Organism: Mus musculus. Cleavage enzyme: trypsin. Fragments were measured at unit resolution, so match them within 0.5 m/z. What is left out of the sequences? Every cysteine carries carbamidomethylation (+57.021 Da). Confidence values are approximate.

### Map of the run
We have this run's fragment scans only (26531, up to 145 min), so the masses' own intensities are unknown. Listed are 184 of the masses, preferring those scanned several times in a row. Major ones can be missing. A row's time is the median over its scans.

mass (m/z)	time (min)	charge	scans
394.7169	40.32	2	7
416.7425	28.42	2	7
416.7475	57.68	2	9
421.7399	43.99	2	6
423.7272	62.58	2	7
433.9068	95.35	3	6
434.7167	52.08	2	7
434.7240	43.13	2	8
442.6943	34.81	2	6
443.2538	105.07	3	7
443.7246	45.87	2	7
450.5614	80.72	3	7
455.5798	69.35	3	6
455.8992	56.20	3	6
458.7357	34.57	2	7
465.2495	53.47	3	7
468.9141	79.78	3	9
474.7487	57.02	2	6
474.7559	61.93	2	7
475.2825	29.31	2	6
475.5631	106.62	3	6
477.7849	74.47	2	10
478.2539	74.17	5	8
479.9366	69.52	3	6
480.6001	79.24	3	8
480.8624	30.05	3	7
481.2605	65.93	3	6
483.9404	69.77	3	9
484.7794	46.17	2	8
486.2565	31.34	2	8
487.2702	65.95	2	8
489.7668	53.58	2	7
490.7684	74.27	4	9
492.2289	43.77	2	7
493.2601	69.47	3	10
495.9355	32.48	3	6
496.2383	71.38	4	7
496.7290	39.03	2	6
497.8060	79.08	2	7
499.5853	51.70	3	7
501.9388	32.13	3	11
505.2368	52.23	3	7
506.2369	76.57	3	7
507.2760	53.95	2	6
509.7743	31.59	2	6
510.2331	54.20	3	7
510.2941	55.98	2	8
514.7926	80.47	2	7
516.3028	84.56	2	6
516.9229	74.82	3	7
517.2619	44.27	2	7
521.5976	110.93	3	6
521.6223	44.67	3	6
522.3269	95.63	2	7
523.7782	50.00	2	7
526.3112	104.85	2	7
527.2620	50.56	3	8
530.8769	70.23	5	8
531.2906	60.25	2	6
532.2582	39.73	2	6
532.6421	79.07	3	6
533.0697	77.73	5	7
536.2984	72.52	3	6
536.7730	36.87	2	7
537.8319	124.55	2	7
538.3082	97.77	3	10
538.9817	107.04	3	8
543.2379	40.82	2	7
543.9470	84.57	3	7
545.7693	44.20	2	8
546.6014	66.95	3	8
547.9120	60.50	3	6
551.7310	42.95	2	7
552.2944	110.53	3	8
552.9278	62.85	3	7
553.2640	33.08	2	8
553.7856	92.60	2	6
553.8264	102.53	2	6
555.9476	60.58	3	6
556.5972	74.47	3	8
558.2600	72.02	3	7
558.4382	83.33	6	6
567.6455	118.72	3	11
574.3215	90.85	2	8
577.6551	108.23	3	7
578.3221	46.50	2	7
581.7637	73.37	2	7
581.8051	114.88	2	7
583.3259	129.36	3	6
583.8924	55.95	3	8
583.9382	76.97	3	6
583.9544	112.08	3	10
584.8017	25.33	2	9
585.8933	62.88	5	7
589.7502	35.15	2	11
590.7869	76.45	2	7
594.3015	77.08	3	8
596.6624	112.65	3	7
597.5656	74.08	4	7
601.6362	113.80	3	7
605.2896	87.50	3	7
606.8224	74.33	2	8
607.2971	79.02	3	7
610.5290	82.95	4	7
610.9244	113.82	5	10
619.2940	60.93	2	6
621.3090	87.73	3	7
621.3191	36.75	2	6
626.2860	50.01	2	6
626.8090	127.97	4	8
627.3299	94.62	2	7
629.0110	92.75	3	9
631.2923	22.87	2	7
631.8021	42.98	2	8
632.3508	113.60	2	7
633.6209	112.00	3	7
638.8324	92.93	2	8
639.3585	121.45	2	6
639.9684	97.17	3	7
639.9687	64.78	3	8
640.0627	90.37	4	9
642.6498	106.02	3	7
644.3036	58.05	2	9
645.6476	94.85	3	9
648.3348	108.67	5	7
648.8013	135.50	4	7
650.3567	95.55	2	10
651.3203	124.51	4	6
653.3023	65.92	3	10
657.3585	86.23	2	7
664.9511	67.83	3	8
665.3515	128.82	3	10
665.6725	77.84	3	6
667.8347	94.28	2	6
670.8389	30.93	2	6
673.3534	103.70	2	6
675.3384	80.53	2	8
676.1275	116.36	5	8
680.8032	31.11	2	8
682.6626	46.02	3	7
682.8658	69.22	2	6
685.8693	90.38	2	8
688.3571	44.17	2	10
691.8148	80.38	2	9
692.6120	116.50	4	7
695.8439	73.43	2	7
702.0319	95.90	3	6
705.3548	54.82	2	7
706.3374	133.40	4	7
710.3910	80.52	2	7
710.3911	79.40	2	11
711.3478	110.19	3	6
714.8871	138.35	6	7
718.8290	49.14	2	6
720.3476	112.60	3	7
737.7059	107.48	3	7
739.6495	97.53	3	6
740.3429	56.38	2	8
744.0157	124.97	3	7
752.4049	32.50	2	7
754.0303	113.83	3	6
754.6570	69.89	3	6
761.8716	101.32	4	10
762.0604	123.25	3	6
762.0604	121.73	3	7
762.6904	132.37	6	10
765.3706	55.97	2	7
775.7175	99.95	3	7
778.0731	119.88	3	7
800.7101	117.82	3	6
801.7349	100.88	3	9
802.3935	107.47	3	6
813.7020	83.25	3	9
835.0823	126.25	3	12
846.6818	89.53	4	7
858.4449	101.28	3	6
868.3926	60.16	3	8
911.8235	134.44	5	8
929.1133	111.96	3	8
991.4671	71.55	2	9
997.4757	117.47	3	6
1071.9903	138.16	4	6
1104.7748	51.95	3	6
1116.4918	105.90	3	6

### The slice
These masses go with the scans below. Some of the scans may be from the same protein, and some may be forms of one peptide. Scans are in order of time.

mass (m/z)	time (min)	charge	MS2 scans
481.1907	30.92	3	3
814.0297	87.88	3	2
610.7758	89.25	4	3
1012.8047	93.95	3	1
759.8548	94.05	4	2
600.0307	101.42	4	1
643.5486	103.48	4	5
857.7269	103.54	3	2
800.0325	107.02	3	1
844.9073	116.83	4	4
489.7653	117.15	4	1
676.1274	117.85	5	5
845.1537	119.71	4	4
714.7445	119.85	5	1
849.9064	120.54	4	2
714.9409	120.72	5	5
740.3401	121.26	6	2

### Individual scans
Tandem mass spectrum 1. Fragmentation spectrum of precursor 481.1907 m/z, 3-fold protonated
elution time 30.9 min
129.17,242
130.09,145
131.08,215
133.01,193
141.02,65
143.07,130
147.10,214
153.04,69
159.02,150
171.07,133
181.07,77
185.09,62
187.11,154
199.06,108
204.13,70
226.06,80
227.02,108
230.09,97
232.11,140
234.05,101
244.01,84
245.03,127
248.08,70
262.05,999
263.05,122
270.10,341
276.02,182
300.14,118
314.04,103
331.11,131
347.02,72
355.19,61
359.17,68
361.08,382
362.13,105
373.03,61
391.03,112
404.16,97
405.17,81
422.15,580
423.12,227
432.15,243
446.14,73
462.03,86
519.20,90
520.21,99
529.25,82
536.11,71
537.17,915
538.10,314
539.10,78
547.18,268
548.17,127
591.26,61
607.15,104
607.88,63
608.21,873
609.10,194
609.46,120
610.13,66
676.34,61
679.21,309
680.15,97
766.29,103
Assignment: no reliable match

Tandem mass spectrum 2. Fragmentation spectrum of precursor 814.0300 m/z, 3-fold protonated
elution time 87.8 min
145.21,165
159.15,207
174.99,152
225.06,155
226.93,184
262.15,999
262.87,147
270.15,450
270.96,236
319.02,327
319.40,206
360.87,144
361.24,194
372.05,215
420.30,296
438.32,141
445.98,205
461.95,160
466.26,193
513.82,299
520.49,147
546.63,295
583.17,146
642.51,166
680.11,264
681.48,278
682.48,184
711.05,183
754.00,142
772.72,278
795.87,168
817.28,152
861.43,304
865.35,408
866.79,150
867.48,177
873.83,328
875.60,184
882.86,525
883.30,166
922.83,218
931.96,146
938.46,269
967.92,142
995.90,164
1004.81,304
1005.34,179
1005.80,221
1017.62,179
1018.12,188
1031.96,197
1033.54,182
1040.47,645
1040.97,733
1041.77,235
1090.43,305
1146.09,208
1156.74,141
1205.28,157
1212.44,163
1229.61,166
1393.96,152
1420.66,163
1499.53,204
Assignment: TCVADESAAN[Deamidated]CDKSLHTLFGDK, 95%
Fragment matches: 262.15 y(2); 319.02 y(3); 361.24 b(3); 466.26 y(4); 711.05 y(12)^2+; 817.28 y(7); 882.86 y(16)^2+; 938.46 y(17)-18^2+; 1004.81 y(18)^2+; 1017.62 y(9); 1040.47 y(19)^2+; 1090.43 y(20)^2+ or b(20)^2+; 1420.66 y(12)

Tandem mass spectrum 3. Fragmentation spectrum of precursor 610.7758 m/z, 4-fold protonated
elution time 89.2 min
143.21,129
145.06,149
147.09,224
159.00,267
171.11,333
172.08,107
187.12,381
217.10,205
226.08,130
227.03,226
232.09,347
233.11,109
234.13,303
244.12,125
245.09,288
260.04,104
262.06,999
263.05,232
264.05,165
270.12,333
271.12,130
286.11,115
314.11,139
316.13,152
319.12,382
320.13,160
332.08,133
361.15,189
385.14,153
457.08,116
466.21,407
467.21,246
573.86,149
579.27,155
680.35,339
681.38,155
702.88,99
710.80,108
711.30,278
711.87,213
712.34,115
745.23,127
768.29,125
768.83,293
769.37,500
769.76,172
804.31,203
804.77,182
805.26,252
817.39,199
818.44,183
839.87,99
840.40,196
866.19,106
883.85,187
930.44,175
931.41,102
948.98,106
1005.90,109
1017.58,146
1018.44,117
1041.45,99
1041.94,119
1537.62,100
Assignment: no confident match

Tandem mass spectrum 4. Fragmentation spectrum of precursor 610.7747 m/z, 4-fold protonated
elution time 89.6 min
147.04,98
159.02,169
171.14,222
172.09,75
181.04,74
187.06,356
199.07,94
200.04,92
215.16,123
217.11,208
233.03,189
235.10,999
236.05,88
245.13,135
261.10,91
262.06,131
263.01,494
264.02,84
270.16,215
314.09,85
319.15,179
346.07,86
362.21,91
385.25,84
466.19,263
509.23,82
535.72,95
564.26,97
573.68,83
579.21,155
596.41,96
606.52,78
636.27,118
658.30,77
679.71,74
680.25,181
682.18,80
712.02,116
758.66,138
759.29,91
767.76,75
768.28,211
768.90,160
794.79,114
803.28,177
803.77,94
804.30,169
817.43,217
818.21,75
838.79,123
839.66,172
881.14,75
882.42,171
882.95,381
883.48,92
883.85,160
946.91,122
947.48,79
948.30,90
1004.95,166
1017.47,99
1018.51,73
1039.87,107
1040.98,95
Assignment: not identified

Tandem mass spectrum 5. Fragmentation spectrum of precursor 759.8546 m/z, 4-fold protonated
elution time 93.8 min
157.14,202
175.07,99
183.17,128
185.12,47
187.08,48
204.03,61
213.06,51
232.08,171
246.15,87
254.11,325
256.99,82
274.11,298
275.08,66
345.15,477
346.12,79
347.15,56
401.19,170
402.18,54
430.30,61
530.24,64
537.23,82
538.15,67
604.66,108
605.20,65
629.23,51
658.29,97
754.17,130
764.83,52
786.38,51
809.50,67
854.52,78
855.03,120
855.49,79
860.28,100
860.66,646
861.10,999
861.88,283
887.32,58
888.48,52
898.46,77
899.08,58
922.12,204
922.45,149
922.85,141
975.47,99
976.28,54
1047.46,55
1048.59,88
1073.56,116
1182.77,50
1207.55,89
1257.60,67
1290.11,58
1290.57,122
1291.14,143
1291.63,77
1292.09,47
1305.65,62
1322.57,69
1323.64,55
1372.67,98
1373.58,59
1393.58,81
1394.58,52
Assignment: LCAIPNLRENYGELADCCTKQEPER, 99%
Fragment matches: 157.14 y(1)-18; 175.07 y(1); 246.15 a(2); 274.11 b(2); 345.15 b(3); 401.19 y(3); 402.18 y(3) isotope; 430.30 a(4); 530.24 y(4); 537.23 b(5)-18; 658.29 y(5); 754.17 y(12)^2+; 786.38 y(6); 809.50 y(13)-18^2+; 860.66 y(21)^3+; 887.32 y(7); 922.12 y(23)^3+; 975.47 y(24)^3+; 1047.46 y(8); 1207.55 y(9); 1290.57 y(21)^2+; 1322.57 y(10); 1323.64 y(10) isotope; 1393.58 y(11); 1394.58 y(11) isotope

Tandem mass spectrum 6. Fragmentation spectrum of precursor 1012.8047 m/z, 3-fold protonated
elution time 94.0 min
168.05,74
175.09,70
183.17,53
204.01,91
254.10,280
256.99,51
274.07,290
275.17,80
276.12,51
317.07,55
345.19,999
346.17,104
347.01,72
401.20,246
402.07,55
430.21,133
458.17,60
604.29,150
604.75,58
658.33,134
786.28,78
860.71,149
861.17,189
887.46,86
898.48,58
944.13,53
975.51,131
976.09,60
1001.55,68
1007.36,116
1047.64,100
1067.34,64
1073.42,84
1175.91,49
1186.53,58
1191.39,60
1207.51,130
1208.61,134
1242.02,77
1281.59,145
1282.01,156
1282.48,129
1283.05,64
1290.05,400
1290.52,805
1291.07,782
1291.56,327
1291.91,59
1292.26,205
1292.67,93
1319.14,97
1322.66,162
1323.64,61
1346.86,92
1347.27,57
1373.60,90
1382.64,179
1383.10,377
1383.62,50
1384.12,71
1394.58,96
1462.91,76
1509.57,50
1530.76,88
The same neutral mass as scan 5, at another charge and at about the same time. Shared peaks include scan 5's y(6), y(7), y(8), y(9), y(10), y(21)^2+, y(21)^3+ and y(24)^3+.
Assignment: LCAIPNLRENYGELADCCTKQEPER, 99%
Fragment matches: 175.09 y(1); 274.07 b(2); 317.07 a(3); 345.19 b(3); 401.20 y(3); 402.07 y(3) isotope; 430.21 a(4); 458.17 b(4); 604.29 y(9)^2+; 658.33 y(5); 786.28 y(6); 860.71 y(21)^3+; 887.46 y(7); 975.51 y(24)^3+; 1047.64 y(8); 1207.51 y(9); 1242.02 y(20)^2+; 1290.52 y(21)^2+; 1322.66 y(10); 1323.64 y(10) isotope; 1346.86 y(22)^2+; 1373.60 y(23)-17^2+ or y(23)-18^2+; 1382.64 y(23)^2+; 1530.76 b(13)

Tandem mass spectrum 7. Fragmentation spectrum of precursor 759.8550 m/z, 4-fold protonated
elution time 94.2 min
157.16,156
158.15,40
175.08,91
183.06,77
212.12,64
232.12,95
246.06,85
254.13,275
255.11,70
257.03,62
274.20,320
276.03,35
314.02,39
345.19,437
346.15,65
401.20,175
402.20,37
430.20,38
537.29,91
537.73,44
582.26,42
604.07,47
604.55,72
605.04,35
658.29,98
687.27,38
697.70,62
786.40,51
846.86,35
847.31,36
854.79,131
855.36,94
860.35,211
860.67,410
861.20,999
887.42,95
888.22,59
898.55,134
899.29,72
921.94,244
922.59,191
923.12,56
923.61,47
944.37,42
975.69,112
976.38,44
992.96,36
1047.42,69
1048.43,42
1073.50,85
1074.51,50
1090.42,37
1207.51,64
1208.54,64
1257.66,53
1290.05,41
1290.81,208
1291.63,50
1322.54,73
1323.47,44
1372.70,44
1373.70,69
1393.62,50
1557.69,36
Same neutral mass as scan 6, in a different charge state and at about the same time. Recurring here: that scan's y(5), y(6), y(7), y(8), y(9), y(10), y(21)^2+ and y(21)^3+.
Assignment: LCAIPNLRENYGELADCCTKQEPER, 99%
Fragment matches: 157.16 y(1)-18; 175.08 y(1); 246.06 a(2); 274.20 b(2); 345.19 b(3); 401.20 y(3); 402.20 y(3) isotope; 430.20 a(4); 537.29 b(5)-18; 658.29 y(5); 786.40 y(6); 846.86 y(14)^2+; 860.67 y(21)^3+; 887.42 y(7); 888.22 y(7) isotope; 921.94 y(23)^3+; 976.38 y(16)-18^2+; 1047.42 y(8); 1048.43 y(8) isotope; 1207.51 y(9); 1290.05 y(21)^2+; 1322.54 y(10); 1323.47 y(10) isotope; 1393.62 y(11)

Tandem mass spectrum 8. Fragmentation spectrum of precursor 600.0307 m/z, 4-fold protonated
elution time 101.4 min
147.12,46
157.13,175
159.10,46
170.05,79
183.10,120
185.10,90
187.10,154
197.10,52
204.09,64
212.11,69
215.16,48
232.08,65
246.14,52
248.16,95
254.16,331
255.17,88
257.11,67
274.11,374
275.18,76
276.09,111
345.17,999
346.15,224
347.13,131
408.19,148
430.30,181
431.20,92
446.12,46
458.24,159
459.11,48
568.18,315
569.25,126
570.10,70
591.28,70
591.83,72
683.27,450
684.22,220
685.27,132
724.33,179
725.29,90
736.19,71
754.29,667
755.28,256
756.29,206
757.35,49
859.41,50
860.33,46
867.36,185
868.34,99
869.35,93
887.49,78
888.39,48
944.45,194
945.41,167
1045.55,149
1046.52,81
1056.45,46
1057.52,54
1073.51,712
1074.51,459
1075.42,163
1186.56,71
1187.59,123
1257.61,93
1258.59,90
Compared with scan 5, the neutral mass is about 639.30 Da lighter. Recurring here: that scan's b(2) and b(3). Moved by the same mass: that scan's y(6) to 147.12 (y(1) here), y(7) to 248.16 (y(2) here), y(8) to 408.19 (y(3) here), y(9) to 568.18 (y(4) here), y(10) to 683.27 (y(5) here).
Assignment: LCAIPNLRENYGELADCCTK, 99%
Fragment matches: 147.12 y(1); 246.14 a(2); 248.16 y(2); 274.11 b(2); 345.17 b(3); 408.19 y(3); 458.24 b(4); 459.11 b(4) isotope; 568.18 y(4); 569.25 y(4) isotope; 591.28 b(10)^2+; 683.27 y(5); 684.22 y(5) isotope; 736.19 y(6)-18; 754.29 y(6); 755.28 y(6) isotope; 867.36 y(7); 868.34 y(7) isotope

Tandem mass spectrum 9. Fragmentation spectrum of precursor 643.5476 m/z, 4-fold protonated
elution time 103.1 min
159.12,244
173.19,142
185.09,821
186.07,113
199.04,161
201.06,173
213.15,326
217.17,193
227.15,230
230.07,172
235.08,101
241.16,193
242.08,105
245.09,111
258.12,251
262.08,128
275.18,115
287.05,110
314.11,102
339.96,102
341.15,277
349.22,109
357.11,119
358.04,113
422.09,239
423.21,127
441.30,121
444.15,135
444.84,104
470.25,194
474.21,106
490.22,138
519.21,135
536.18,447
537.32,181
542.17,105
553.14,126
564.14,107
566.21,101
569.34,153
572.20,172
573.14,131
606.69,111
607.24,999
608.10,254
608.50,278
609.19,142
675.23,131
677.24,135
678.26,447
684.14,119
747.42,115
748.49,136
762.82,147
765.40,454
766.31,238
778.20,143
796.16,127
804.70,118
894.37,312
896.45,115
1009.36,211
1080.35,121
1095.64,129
Assignment: LVQEVTDFAKTCVADESAANCDK, 99%
Fragment matches: 185.09 a(2); 213.15 b(2); 245.09 y(2)-17; 262.08 y(2); 341.15 b(3); 422.09 y(3); 470.25 b(4); 519.21 y(4)-17; 536.18 y(4); 537.32 y(4) isotope; 569.34 b(5); 607.24 y(5); 608.10 y(5) isotope; 678.26 y(6); 765.40 y(7); 766.31 y(7) isotope; 894.37 y(8); 1009.36 y(9); 1080.35 y(10)

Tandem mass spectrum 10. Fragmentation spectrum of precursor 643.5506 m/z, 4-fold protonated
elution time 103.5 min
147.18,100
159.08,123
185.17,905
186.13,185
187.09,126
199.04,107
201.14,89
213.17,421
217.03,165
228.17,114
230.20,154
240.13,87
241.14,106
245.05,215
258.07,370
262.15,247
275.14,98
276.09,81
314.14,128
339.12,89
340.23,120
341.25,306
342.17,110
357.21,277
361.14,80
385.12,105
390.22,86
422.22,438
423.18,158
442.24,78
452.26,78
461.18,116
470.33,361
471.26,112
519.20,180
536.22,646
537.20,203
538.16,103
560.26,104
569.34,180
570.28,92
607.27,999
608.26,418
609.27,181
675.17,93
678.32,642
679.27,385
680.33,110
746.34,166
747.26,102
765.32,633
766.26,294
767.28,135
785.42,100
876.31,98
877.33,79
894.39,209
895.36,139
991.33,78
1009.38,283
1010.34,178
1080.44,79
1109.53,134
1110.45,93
The same precursor as scan 9 and at about the same time. Recurring here: scan 9's y(3), y(4), y(5), y(6), y(7), y(8), y(9) and y(10).
Assignment: LVQEVTDFAKTCVADESAANCDK, 99%
Fragment matches: 147.18 y(1); 185.17 a(2); 213.17 b(2); 262.15 y(2); 341.25 b(3); 422.22 y(3); 423.18 y(3) isotope; 442.24 a(4); 452.26 b(4)-18; 470.33 b(4); 471.26 b(4) isotope; 519.20 y(4)-17; 536.22 y(4); 537.20 y(4) isotope; 569.34 b(5); 607.27 y(5); 608.26 y(5) isotope; 678.32 y(6); 746.34 b(13)^2+; 765.32 y(7); 766.26 y(7) isotope; 785.42 b(7); 894.39 y(8); 895.36 y(8) isotope; 991.33 y(9)-18; 1009.38 y(9); 1010.34 y(9) isotope; 1080.44 y(10)

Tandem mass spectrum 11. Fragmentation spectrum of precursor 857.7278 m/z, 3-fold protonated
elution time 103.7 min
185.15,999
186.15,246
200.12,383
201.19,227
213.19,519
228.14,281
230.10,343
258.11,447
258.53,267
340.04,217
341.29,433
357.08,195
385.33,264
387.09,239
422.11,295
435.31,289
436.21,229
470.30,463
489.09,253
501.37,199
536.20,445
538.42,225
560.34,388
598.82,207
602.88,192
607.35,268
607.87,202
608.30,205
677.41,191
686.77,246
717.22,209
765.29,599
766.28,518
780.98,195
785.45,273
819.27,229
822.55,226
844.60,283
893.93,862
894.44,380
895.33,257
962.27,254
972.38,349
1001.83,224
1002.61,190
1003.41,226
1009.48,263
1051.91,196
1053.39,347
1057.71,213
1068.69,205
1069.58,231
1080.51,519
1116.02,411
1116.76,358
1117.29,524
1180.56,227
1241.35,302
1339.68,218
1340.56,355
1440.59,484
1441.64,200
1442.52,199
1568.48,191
The same neutral mass as scan 9, in a different charge state. Shared peaks include that scan's b(4), y(3), y(4), y(5), y(7), y(8), y(9) and y(10).
Assignment: LVQEVTDFAKTCVADESAANCDK, 99%
Fragment matches: 185.15 a(2); 213.19 b(2); 341.29 b(3); 422.11 y(3); 470.30 b(4); 536.20 y(4); 607.35 y(5); 607.87 b(11)-18^2+; 765.29 y(7); 785.45 b(7); 893.93 y(16)^2+; 894.44 y(8); 895.33 y(8) isotope; 1001.83 y(18)^2+; 1003.41 b(9); 1009.48 y(9); 1051.91 y(19)^2+; 1080.51 y(10); 1116.02 y(20)^2+; 1339.68 y(12); 1440.59 y(13); 1441.64 y(13) isotope; 1568.48 y(14)

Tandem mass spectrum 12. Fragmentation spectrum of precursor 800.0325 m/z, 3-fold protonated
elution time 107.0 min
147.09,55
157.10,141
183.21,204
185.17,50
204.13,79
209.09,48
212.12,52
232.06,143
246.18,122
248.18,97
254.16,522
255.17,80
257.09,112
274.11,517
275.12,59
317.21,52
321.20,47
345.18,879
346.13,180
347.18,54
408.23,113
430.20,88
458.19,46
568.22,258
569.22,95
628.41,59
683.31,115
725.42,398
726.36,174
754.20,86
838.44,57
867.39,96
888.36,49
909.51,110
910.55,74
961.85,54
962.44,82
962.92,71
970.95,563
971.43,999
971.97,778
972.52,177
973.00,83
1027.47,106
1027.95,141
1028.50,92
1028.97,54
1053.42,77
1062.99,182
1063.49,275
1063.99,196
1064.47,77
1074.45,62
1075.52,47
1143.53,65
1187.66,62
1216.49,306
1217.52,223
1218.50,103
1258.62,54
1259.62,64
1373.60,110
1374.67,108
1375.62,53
Compared with scan 8, this peptide measures about 0.98 Da heavier. Shared peaks include scan 8's b(4), y(1), y(2), y(3), y(4), y(5), y(6) and y(7).
Assignment: LCAIPNLREN[Deamidated]YGELADCCTK, 55%; else LCAIPN[Deamidated]LRENYGELADCCTK, 35%
Localization is not certain.
Fragment matches for the leading candidate: 147.09 y(1); 246.18 a(2); 248.18 y(2); 257.09 b(2)-17; 274.11 b(2); 317.21 a(3); 345.18 b(3); 408.23 y(3); 430.20 a(4); 458.19 b(4); 568.22 y(4); 569.22 y(4) isotope; 683.31 y(5); 754.20 y(6); 867.39 y(7); 961.85 y(16)-18^2+; 970.95 y(16)^2+; 1027.95 y(17)^2+; 1053.42 y(9); 1063.49 y(18)^2+; 1216.49 y(10); 1217.52 y(10) isotope

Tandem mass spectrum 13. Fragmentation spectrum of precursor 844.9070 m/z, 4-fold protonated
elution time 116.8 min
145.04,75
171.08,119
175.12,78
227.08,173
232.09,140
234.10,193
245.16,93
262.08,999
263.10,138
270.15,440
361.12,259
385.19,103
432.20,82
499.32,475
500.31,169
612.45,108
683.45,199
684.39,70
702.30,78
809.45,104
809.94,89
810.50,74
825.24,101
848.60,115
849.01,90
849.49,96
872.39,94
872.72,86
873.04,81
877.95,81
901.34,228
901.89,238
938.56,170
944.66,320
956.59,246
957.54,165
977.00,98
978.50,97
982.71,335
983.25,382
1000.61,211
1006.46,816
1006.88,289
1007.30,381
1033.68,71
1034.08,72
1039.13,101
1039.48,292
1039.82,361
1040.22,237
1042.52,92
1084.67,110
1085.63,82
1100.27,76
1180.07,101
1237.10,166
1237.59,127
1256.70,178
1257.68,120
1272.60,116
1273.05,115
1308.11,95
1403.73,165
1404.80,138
Assignment: TCVADESAANCDKSLHTLFGDKLCAIPNLR, 99%
Fragment matches: 145.04 y(2)^2+; 175.12 y(1); 234.10 a(2); 262.08 b(2); 270.15 y(2)-18; 361.12 b(3); 385.19 y(3)-17; 432.20 b(4); 499.32 y(4); 500.31 y(4) isotope; 612.45 y(5); 683.45 y(6); 684.39 y(6) isotope; 809.45 y(14)^2+; 848.60 y(22)^3+; 877.95 y(15)^2+; 901.34 y(24)^3+; 938.56 y(8)-18; 956.59 y(8); 957.54 y(8) isotope; 978.50 y(17)^2+ or b(18)-18^2+; 982.71 y(26)^3+; 1006.46 y(27)^3+; 1039.48 y(28)^3+; 1042.52 y(18)^2+; 1084.67 y(9); 1085.63 y(9) isotope; 1180.07 y(20)^2+; 1237.10 y(21)^2+; 1256.70 y(11); 1257.68 y(11) isotope; 1272.60 y(22)^2+; 1308.11 y(23)^2+; 1403.73 y(12); 1404.80 y(12) isotope

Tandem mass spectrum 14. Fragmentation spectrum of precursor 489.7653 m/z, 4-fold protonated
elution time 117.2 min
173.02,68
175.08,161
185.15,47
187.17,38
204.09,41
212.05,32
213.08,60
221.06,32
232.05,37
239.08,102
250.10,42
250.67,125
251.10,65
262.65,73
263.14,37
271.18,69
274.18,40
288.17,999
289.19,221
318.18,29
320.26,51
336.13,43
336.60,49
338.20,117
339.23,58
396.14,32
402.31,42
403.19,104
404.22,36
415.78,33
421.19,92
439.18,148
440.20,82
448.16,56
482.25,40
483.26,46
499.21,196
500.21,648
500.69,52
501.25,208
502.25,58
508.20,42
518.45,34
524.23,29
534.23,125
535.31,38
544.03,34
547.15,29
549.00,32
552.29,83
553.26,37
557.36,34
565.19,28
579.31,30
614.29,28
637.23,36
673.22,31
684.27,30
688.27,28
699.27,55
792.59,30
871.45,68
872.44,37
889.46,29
Assignment: SLHTLFGDKLCAIPN[Deamidated]LR, 98%
Fragment matches: 175.08 y(1); 250.67 y(4)^2+; 271.18 y(2)-17; 288.17 y(2); 338.20 b(3); 403.19 y(3); 404.22 y(3) isotope; 421.19 b(4)-18; 439.18 b(4); 482.25 y(4)-18; 483.26 y(4)-17; 500.21 y(4); 534.23 b(5)-18; 535.31 b(5)-18 isotope; 552.29 b(5); 553.26 b(5) isotope; 699.27 b(6); 871.45 b(8); 872.44 b(8) isotope

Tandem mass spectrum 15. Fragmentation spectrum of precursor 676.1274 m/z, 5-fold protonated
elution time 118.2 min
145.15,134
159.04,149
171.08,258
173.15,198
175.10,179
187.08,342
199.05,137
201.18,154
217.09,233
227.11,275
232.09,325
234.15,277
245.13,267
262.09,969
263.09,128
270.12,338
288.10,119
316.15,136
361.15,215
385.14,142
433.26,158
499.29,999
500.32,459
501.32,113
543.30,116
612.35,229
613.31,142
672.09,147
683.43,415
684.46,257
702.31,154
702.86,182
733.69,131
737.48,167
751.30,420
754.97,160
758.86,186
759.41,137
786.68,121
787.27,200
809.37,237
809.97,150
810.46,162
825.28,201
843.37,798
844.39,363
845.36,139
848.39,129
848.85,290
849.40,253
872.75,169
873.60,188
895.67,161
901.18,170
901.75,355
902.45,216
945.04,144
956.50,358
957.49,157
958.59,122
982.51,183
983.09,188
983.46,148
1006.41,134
Same neutral mass as scan 13, in a different charge state. Shared peaks include that scan's b(2), b(3), y(1), y(4), y(5), y(6) and y(8).
Assignment: TCVADESAANCDKSLHTLFGDKLCAIPNLR, 99%
Fragment matches: 175.10 y(1); 234.15 a(2); 262.09 b(2); 270.12 y(2)-18; 288.10 y(2); 361.15 b(3); 499.29 y(4); 612.35 y(5); 683.43 y(6); 758.86 y(13)^2+; 843.37 y(7); 844.39 y(7) isotope; 956.50 y(8); 957.49 y(8) isotope

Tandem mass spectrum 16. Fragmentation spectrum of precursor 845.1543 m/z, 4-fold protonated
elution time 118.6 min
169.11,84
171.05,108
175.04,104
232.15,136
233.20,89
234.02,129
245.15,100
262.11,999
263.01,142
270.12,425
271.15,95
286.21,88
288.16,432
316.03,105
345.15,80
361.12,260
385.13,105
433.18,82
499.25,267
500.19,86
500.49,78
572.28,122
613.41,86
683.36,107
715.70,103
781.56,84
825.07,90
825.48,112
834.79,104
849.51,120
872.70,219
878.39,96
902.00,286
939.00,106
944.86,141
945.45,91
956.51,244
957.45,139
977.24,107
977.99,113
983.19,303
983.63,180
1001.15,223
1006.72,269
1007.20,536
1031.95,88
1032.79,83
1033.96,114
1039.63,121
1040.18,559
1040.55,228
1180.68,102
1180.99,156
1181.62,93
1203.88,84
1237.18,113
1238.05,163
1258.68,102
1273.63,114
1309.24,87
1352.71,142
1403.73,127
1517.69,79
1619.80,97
Against scan 15, this peptide measures about 0.99 Da heavier. Shared peaks include scan 15's b(2), b(3), y(1), y(2), y(4), y(6) and y(8).
Assignment: TCVADESAAN[Deamidated]CDKSLHTLFGDKLCAIPNLR, 80%; else TCVADESAANCDKSLHTLFGDKLCAIPN[Deamidated]LR, 5%; else none of these, 15%
Localization is not certain.
Fragment matches for the leading candidate: 175.04 y(1); 234.02 a(2); 262.11 b(2); 270.12 y(2)-18; 288.16 y(2); 361.12 b(3); 499.25 y(4); 500.19 y(4) isotope; 683.36 y(6); 825.07 y(21)^3+; 878.39 y(15)^2+; 956.51 y(8); 957.45 y(8) isotope; 977.99 y(17)^2+; 983.19 y(26)^3+; 1006.72 y(27)^3+; 1039.63 y(28)^3+; 1237.18 y(21)^2+; 1403.73 y(12)

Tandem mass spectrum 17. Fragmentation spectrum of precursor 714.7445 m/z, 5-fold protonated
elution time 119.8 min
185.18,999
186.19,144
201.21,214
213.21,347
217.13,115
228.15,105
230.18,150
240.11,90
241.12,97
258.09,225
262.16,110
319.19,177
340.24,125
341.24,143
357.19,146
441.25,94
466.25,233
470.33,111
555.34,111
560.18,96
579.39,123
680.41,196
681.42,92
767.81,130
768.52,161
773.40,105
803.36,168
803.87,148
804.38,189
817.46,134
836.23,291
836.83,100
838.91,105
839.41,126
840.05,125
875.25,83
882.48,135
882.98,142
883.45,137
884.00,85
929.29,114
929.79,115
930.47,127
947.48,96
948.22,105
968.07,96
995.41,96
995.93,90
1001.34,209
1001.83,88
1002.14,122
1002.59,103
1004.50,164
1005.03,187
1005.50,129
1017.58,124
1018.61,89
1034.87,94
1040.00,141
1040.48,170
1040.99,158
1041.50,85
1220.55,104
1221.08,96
Against scan 10, this peptide measures about 998.51 Da heavier. Recurring here: scan 10's b(2), b(3), b(4) and y(2).
Assignment: LVQEVTDFAKTCVADESAANCDKSLHTLFGDK, 99%
Fragment matches: 185.18 a(2); 213.21 b(2); 262.16 y(2); 319.19 y(3); 341.24 b(3); 466.25 y(4); 470.33 b(4); 579.39 y(5); 680.41 y(6); 681.42 y(6) isotope; 817.46 y(7); 882.48 y(16)^2+; 930.47 y(8); 1004.50 y(18)^2+; 1017.58 y(9); 1040.00 y(19)^2+

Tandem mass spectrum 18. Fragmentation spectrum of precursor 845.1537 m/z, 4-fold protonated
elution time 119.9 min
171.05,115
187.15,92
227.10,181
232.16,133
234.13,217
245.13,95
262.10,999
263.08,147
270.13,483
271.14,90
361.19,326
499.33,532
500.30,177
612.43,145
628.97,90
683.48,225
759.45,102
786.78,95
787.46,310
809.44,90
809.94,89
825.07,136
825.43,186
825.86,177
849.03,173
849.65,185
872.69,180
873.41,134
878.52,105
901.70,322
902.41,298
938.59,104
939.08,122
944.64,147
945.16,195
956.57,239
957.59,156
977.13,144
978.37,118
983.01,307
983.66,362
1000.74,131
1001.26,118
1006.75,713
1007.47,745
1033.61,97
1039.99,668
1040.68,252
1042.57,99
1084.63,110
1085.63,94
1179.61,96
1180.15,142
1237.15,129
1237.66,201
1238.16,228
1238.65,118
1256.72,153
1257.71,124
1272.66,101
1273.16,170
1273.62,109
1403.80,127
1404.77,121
Assignment: unassigned

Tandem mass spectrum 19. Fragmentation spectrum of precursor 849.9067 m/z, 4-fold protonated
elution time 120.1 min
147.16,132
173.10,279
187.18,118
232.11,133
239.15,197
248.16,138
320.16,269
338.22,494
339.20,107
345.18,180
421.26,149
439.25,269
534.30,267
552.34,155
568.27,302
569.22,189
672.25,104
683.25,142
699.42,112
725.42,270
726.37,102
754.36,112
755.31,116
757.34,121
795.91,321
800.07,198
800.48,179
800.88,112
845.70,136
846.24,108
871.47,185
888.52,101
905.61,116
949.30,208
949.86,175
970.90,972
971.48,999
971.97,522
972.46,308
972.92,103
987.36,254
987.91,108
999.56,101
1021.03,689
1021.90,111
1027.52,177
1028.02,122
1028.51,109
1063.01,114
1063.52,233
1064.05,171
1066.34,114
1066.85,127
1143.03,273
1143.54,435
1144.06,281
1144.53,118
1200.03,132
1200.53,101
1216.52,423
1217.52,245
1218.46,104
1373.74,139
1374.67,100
Compared with scan 14, the neutral mass is about 1440.57 Da heavier. Recurring here: scan 14's b(3), b(4), b(5), b(6) and b(8). Moved by the same mass, divided by the ion's charge: scan 14's y(4)^2+ to 970.90 (y(16)^2+ here).
Assignment: SLHTLFGDKLCAIPNLREN[Deamidated]YGELADCCTK, 55%; else SLHTLFGDKLCAIPN[Deamidated]LRENYGELADCCTK, 25%; else none of these, 20%
Localization is not certain.
Fragment matches for the leading candidate: 147.16 y(1); 173.10 a(2); 248.16 y(2); 320.16 b(3)-18; 338.22 b(3); 421.26 b(4)-18; 439.25 b(4); 534.30 b(5)-18; 552.34 b(5); 568.27 y(4); 683.25 y(5); 699.42 b(6); 754.36 y(6); 845.70 p-18^4+; 871.47 b(8); 949.30 y(24)^3+; 970.90 y(16)^2+; 999.56 b(9); 1027.52 y(17)^2+; 1063.01 y(18)^2+; 1066.34 y(27)^3+; 1143.03 y(19)^2+; 1200.03 y(20)^2+; 1216.52 y(10); 1217.52 y(10) isotope

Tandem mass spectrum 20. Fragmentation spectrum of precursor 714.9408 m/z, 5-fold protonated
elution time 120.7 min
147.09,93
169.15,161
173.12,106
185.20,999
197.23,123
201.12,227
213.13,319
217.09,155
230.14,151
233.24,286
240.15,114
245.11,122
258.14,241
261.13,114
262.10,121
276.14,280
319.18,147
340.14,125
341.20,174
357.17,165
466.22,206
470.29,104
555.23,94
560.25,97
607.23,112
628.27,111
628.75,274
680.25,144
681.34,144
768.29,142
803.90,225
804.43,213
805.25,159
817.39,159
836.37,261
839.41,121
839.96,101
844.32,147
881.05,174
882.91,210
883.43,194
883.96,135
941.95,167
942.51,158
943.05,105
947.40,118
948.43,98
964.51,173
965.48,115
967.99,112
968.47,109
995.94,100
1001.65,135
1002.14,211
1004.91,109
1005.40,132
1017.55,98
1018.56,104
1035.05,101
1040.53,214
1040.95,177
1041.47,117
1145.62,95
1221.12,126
Against scan 17, the neutral mass is about 0.98 Da heavier. Shared peaks include scan 17's b(4), y(2), y(3), y(4), y(6), y(7), y(9) and y(16)^2+.
Assignment: LVQEVTDFAKTCVADESAAN[Deamidated]CDKSLHTLFGDK, 95%
Fragment matches: 147.09 y(1); 185.20 a(2); 213.13 b(2); 245.11 y(2)-17; 262.10 y(2); 319.18 y(3); 341.20 b(3); 466.22 y(4); 470.29 b(4); 680.25 y(6); 768.29 b(7)-17 or y(13)^2+; 803.90 y(14)^2+; 817.39 y(7); 839.41 b(15)^2+ or y(15)^2+; 882.91 y(16)^2+; 947.40 y(17)^2+ or b(17)^2+; 967.99 y(26)^3+; 1001.65 y(27)^3+; 1005.40 y(18)^2+; 1017.55 y(9); 1018.56 b(19)^2+; 1040.53 y(19)^2+; 1145.62 y(10)

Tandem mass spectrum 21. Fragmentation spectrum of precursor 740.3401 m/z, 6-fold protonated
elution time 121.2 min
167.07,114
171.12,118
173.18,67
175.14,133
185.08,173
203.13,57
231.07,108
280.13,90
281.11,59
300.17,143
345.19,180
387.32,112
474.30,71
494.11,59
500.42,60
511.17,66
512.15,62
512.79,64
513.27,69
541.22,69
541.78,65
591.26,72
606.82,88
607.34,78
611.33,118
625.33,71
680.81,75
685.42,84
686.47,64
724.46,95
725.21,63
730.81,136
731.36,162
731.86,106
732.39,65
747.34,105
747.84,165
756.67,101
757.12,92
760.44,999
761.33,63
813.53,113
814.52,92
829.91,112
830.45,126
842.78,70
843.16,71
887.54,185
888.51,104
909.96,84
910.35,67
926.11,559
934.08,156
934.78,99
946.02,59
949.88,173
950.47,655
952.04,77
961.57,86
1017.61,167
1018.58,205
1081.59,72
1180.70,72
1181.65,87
Assignment: DDNPSLPPFERPEAEAM[Oxidation]CTSFKENPTTFMGHYLHEVAR, 90%
Fragment matches: 175.14 y(1); 203.13 a(2); 231.07 b(2); 345.19 y(3); 474.30 y(4); 511.17 b(5)-18; 512.79 y(8)^2+; 541.22 y(9)^2+; 606.82 y(10)^2+; 611.33 y(5); 625.33 b(6)-17; 724.46 y(6); 730.81 y(12)^2+; 747.84 b(13)^2+; 829.91 y(14)^2+; 887.54 y(7); 888.51 y(7) isotope; 1081.59 y(9)

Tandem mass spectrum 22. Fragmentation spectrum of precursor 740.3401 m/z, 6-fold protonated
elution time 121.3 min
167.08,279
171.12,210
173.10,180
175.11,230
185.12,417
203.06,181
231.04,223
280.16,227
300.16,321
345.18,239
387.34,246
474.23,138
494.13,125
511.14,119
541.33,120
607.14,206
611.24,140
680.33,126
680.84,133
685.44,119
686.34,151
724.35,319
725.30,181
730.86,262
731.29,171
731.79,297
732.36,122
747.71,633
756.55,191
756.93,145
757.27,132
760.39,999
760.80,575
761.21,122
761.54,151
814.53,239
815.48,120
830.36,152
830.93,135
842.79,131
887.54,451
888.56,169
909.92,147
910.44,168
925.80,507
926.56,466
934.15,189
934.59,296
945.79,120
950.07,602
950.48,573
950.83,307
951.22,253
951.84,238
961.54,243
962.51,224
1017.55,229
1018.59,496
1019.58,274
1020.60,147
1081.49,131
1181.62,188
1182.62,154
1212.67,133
The same precursor as scan 21 and at about the same time. The peaks in common include that scan's y(1), y(4), y(5), y(6), y(7), y(9), y(9)^2+ and y(12)^2+.
Assignment: DDNPSLPPFERPEAEAM[Oxidation]CTSFKENPTTFMGHYLHEVAR, 90%
Fragment matches: 173.10 y(3)^2+ or b(3)^2+; 175.11 y(1); 203.06 a(2); 231.04 b(2); 345.18 y(3) or b(3); 474.23 y(4); 511.14 b(5)-18; 541.33 y(9)^2+; 611.24 y(5); 680.33 y(11)^2+; 724.35 y(6); 725.30 y(6) isotope; 730.86 y(12)^2+; 747.71 b(13)^2+; 887.54 y(7); 888.56 y(7) isotope; 1081.49 y(9); 1212.67 y(10)

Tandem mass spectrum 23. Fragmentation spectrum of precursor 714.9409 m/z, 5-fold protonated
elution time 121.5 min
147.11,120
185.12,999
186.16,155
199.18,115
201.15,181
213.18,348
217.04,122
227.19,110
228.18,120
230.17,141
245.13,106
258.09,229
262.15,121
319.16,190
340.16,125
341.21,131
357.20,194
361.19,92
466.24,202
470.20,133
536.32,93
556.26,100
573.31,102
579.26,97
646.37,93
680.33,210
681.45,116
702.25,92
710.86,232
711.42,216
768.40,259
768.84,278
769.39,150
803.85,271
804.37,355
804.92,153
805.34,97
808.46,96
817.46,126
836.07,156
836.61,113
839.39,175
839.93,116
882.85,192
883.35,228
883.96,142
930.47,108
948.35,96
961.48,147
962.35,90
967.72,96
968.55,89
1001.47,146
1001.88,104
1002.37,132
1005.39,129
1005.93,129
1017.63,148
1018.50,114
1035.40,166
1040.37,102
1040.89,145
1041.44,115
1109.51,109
The same precursor as scan 20. The peaks in common include scan 20's y(2), y(3), y(4), y(6), y(7), y(9), y(14)^2+ and y(16)^2+.
Assignment: LVQEVTDFAKTCVADESAAN[Deamidated]CDKSLHTLFGDK, 95%
Fragment matches: 147.11 y(1); 185.12 a(2); 213.18 b(2); 245.13 y(2)-17; 262.15 y(2); 319.16 y(3); 341.21 b(3); 466.24 y(4); 470.20 b(4); 573.31 y(10)^2+; 579.26 y(5); 680.33 y(6); 681.45 y(6) isotope; 710.86 y(12)^2+; 768.40 b(7)-17 or y(13)^2+; 804.37 y(14)^2+; 817.46 y(7); 839.39 b(15)^2+ or y(15)^2+; 882.85 y(16)^2+; 930.47 y(8); 1017.63 y(9)

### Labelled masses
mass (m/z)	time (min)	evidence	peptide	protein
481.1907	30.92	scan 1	unknown	-
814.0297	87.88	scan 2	TCVADESAAN[Deamidated]CDKSLHTLFGDK	Alb
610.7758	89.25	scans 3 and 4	unknown	-
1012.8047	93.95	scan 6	LCAIPNLRENYGELADCCTKQEPER	Alb
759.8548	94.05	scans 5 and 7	LCAIPNLRENYGELADCCTKQEPER	Alb
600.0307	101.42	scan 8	LCAIPNLRENYGELADCCTK	Alb
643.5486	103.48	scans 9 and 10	LVQEVTDFAKTCVADESAANCDK	Alb
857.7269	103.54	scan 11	LVQEVTDFAKTCVADESAANCDK	Alb
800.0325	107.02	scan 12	LCAIPNLREN[Deamidated]YGELADCCTK (site uncertain)	Alb
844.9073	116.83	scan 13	TCVADESAANCDKSLHTLFGDKLCAIPNLR	Alb
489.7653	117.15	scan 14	SLHTLFGDKLCAIPN[Deamidated]LR	Alb
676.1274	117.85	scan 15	TCVADESAANCDKSLHTLFGDKLCAIPNLR	Alb
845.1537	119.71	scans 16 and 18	TCVADESAAN[Deamidated]CDKSLHTLFGDKLCAIPNLR (site uncertain)	Alb
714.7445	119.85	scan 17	LVQEVTDFAKTCVADESAANCDKSLHTLFGDK	Alb
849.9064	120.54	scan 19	SLHTLFGDKLCAIPNLREN[Deamidated]YGELADCCTK (uncertain)	Alb, if the peptide is right
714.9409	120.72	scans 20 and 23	LVQEVTDFAKTCVADESAAN[Deamidated]CDKSLHTLFGDK	Alb
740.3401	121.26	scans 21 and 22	DDNPSLPPFERPEAEAM[Oxidation]CTSFKENPTTFMGHYLHEVAR	Alb

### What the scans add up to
- Scans 2, 5, 6, 7, 8, 9, 10, 11, 12, 13, 14, 15, 16, 17, 20, 21, 22 and 23: 8 peptides of Albumin (Alb, P07724). These scans cover residues 66-122 and 131-168 of its 608 residues. Scan 19 may belong here too.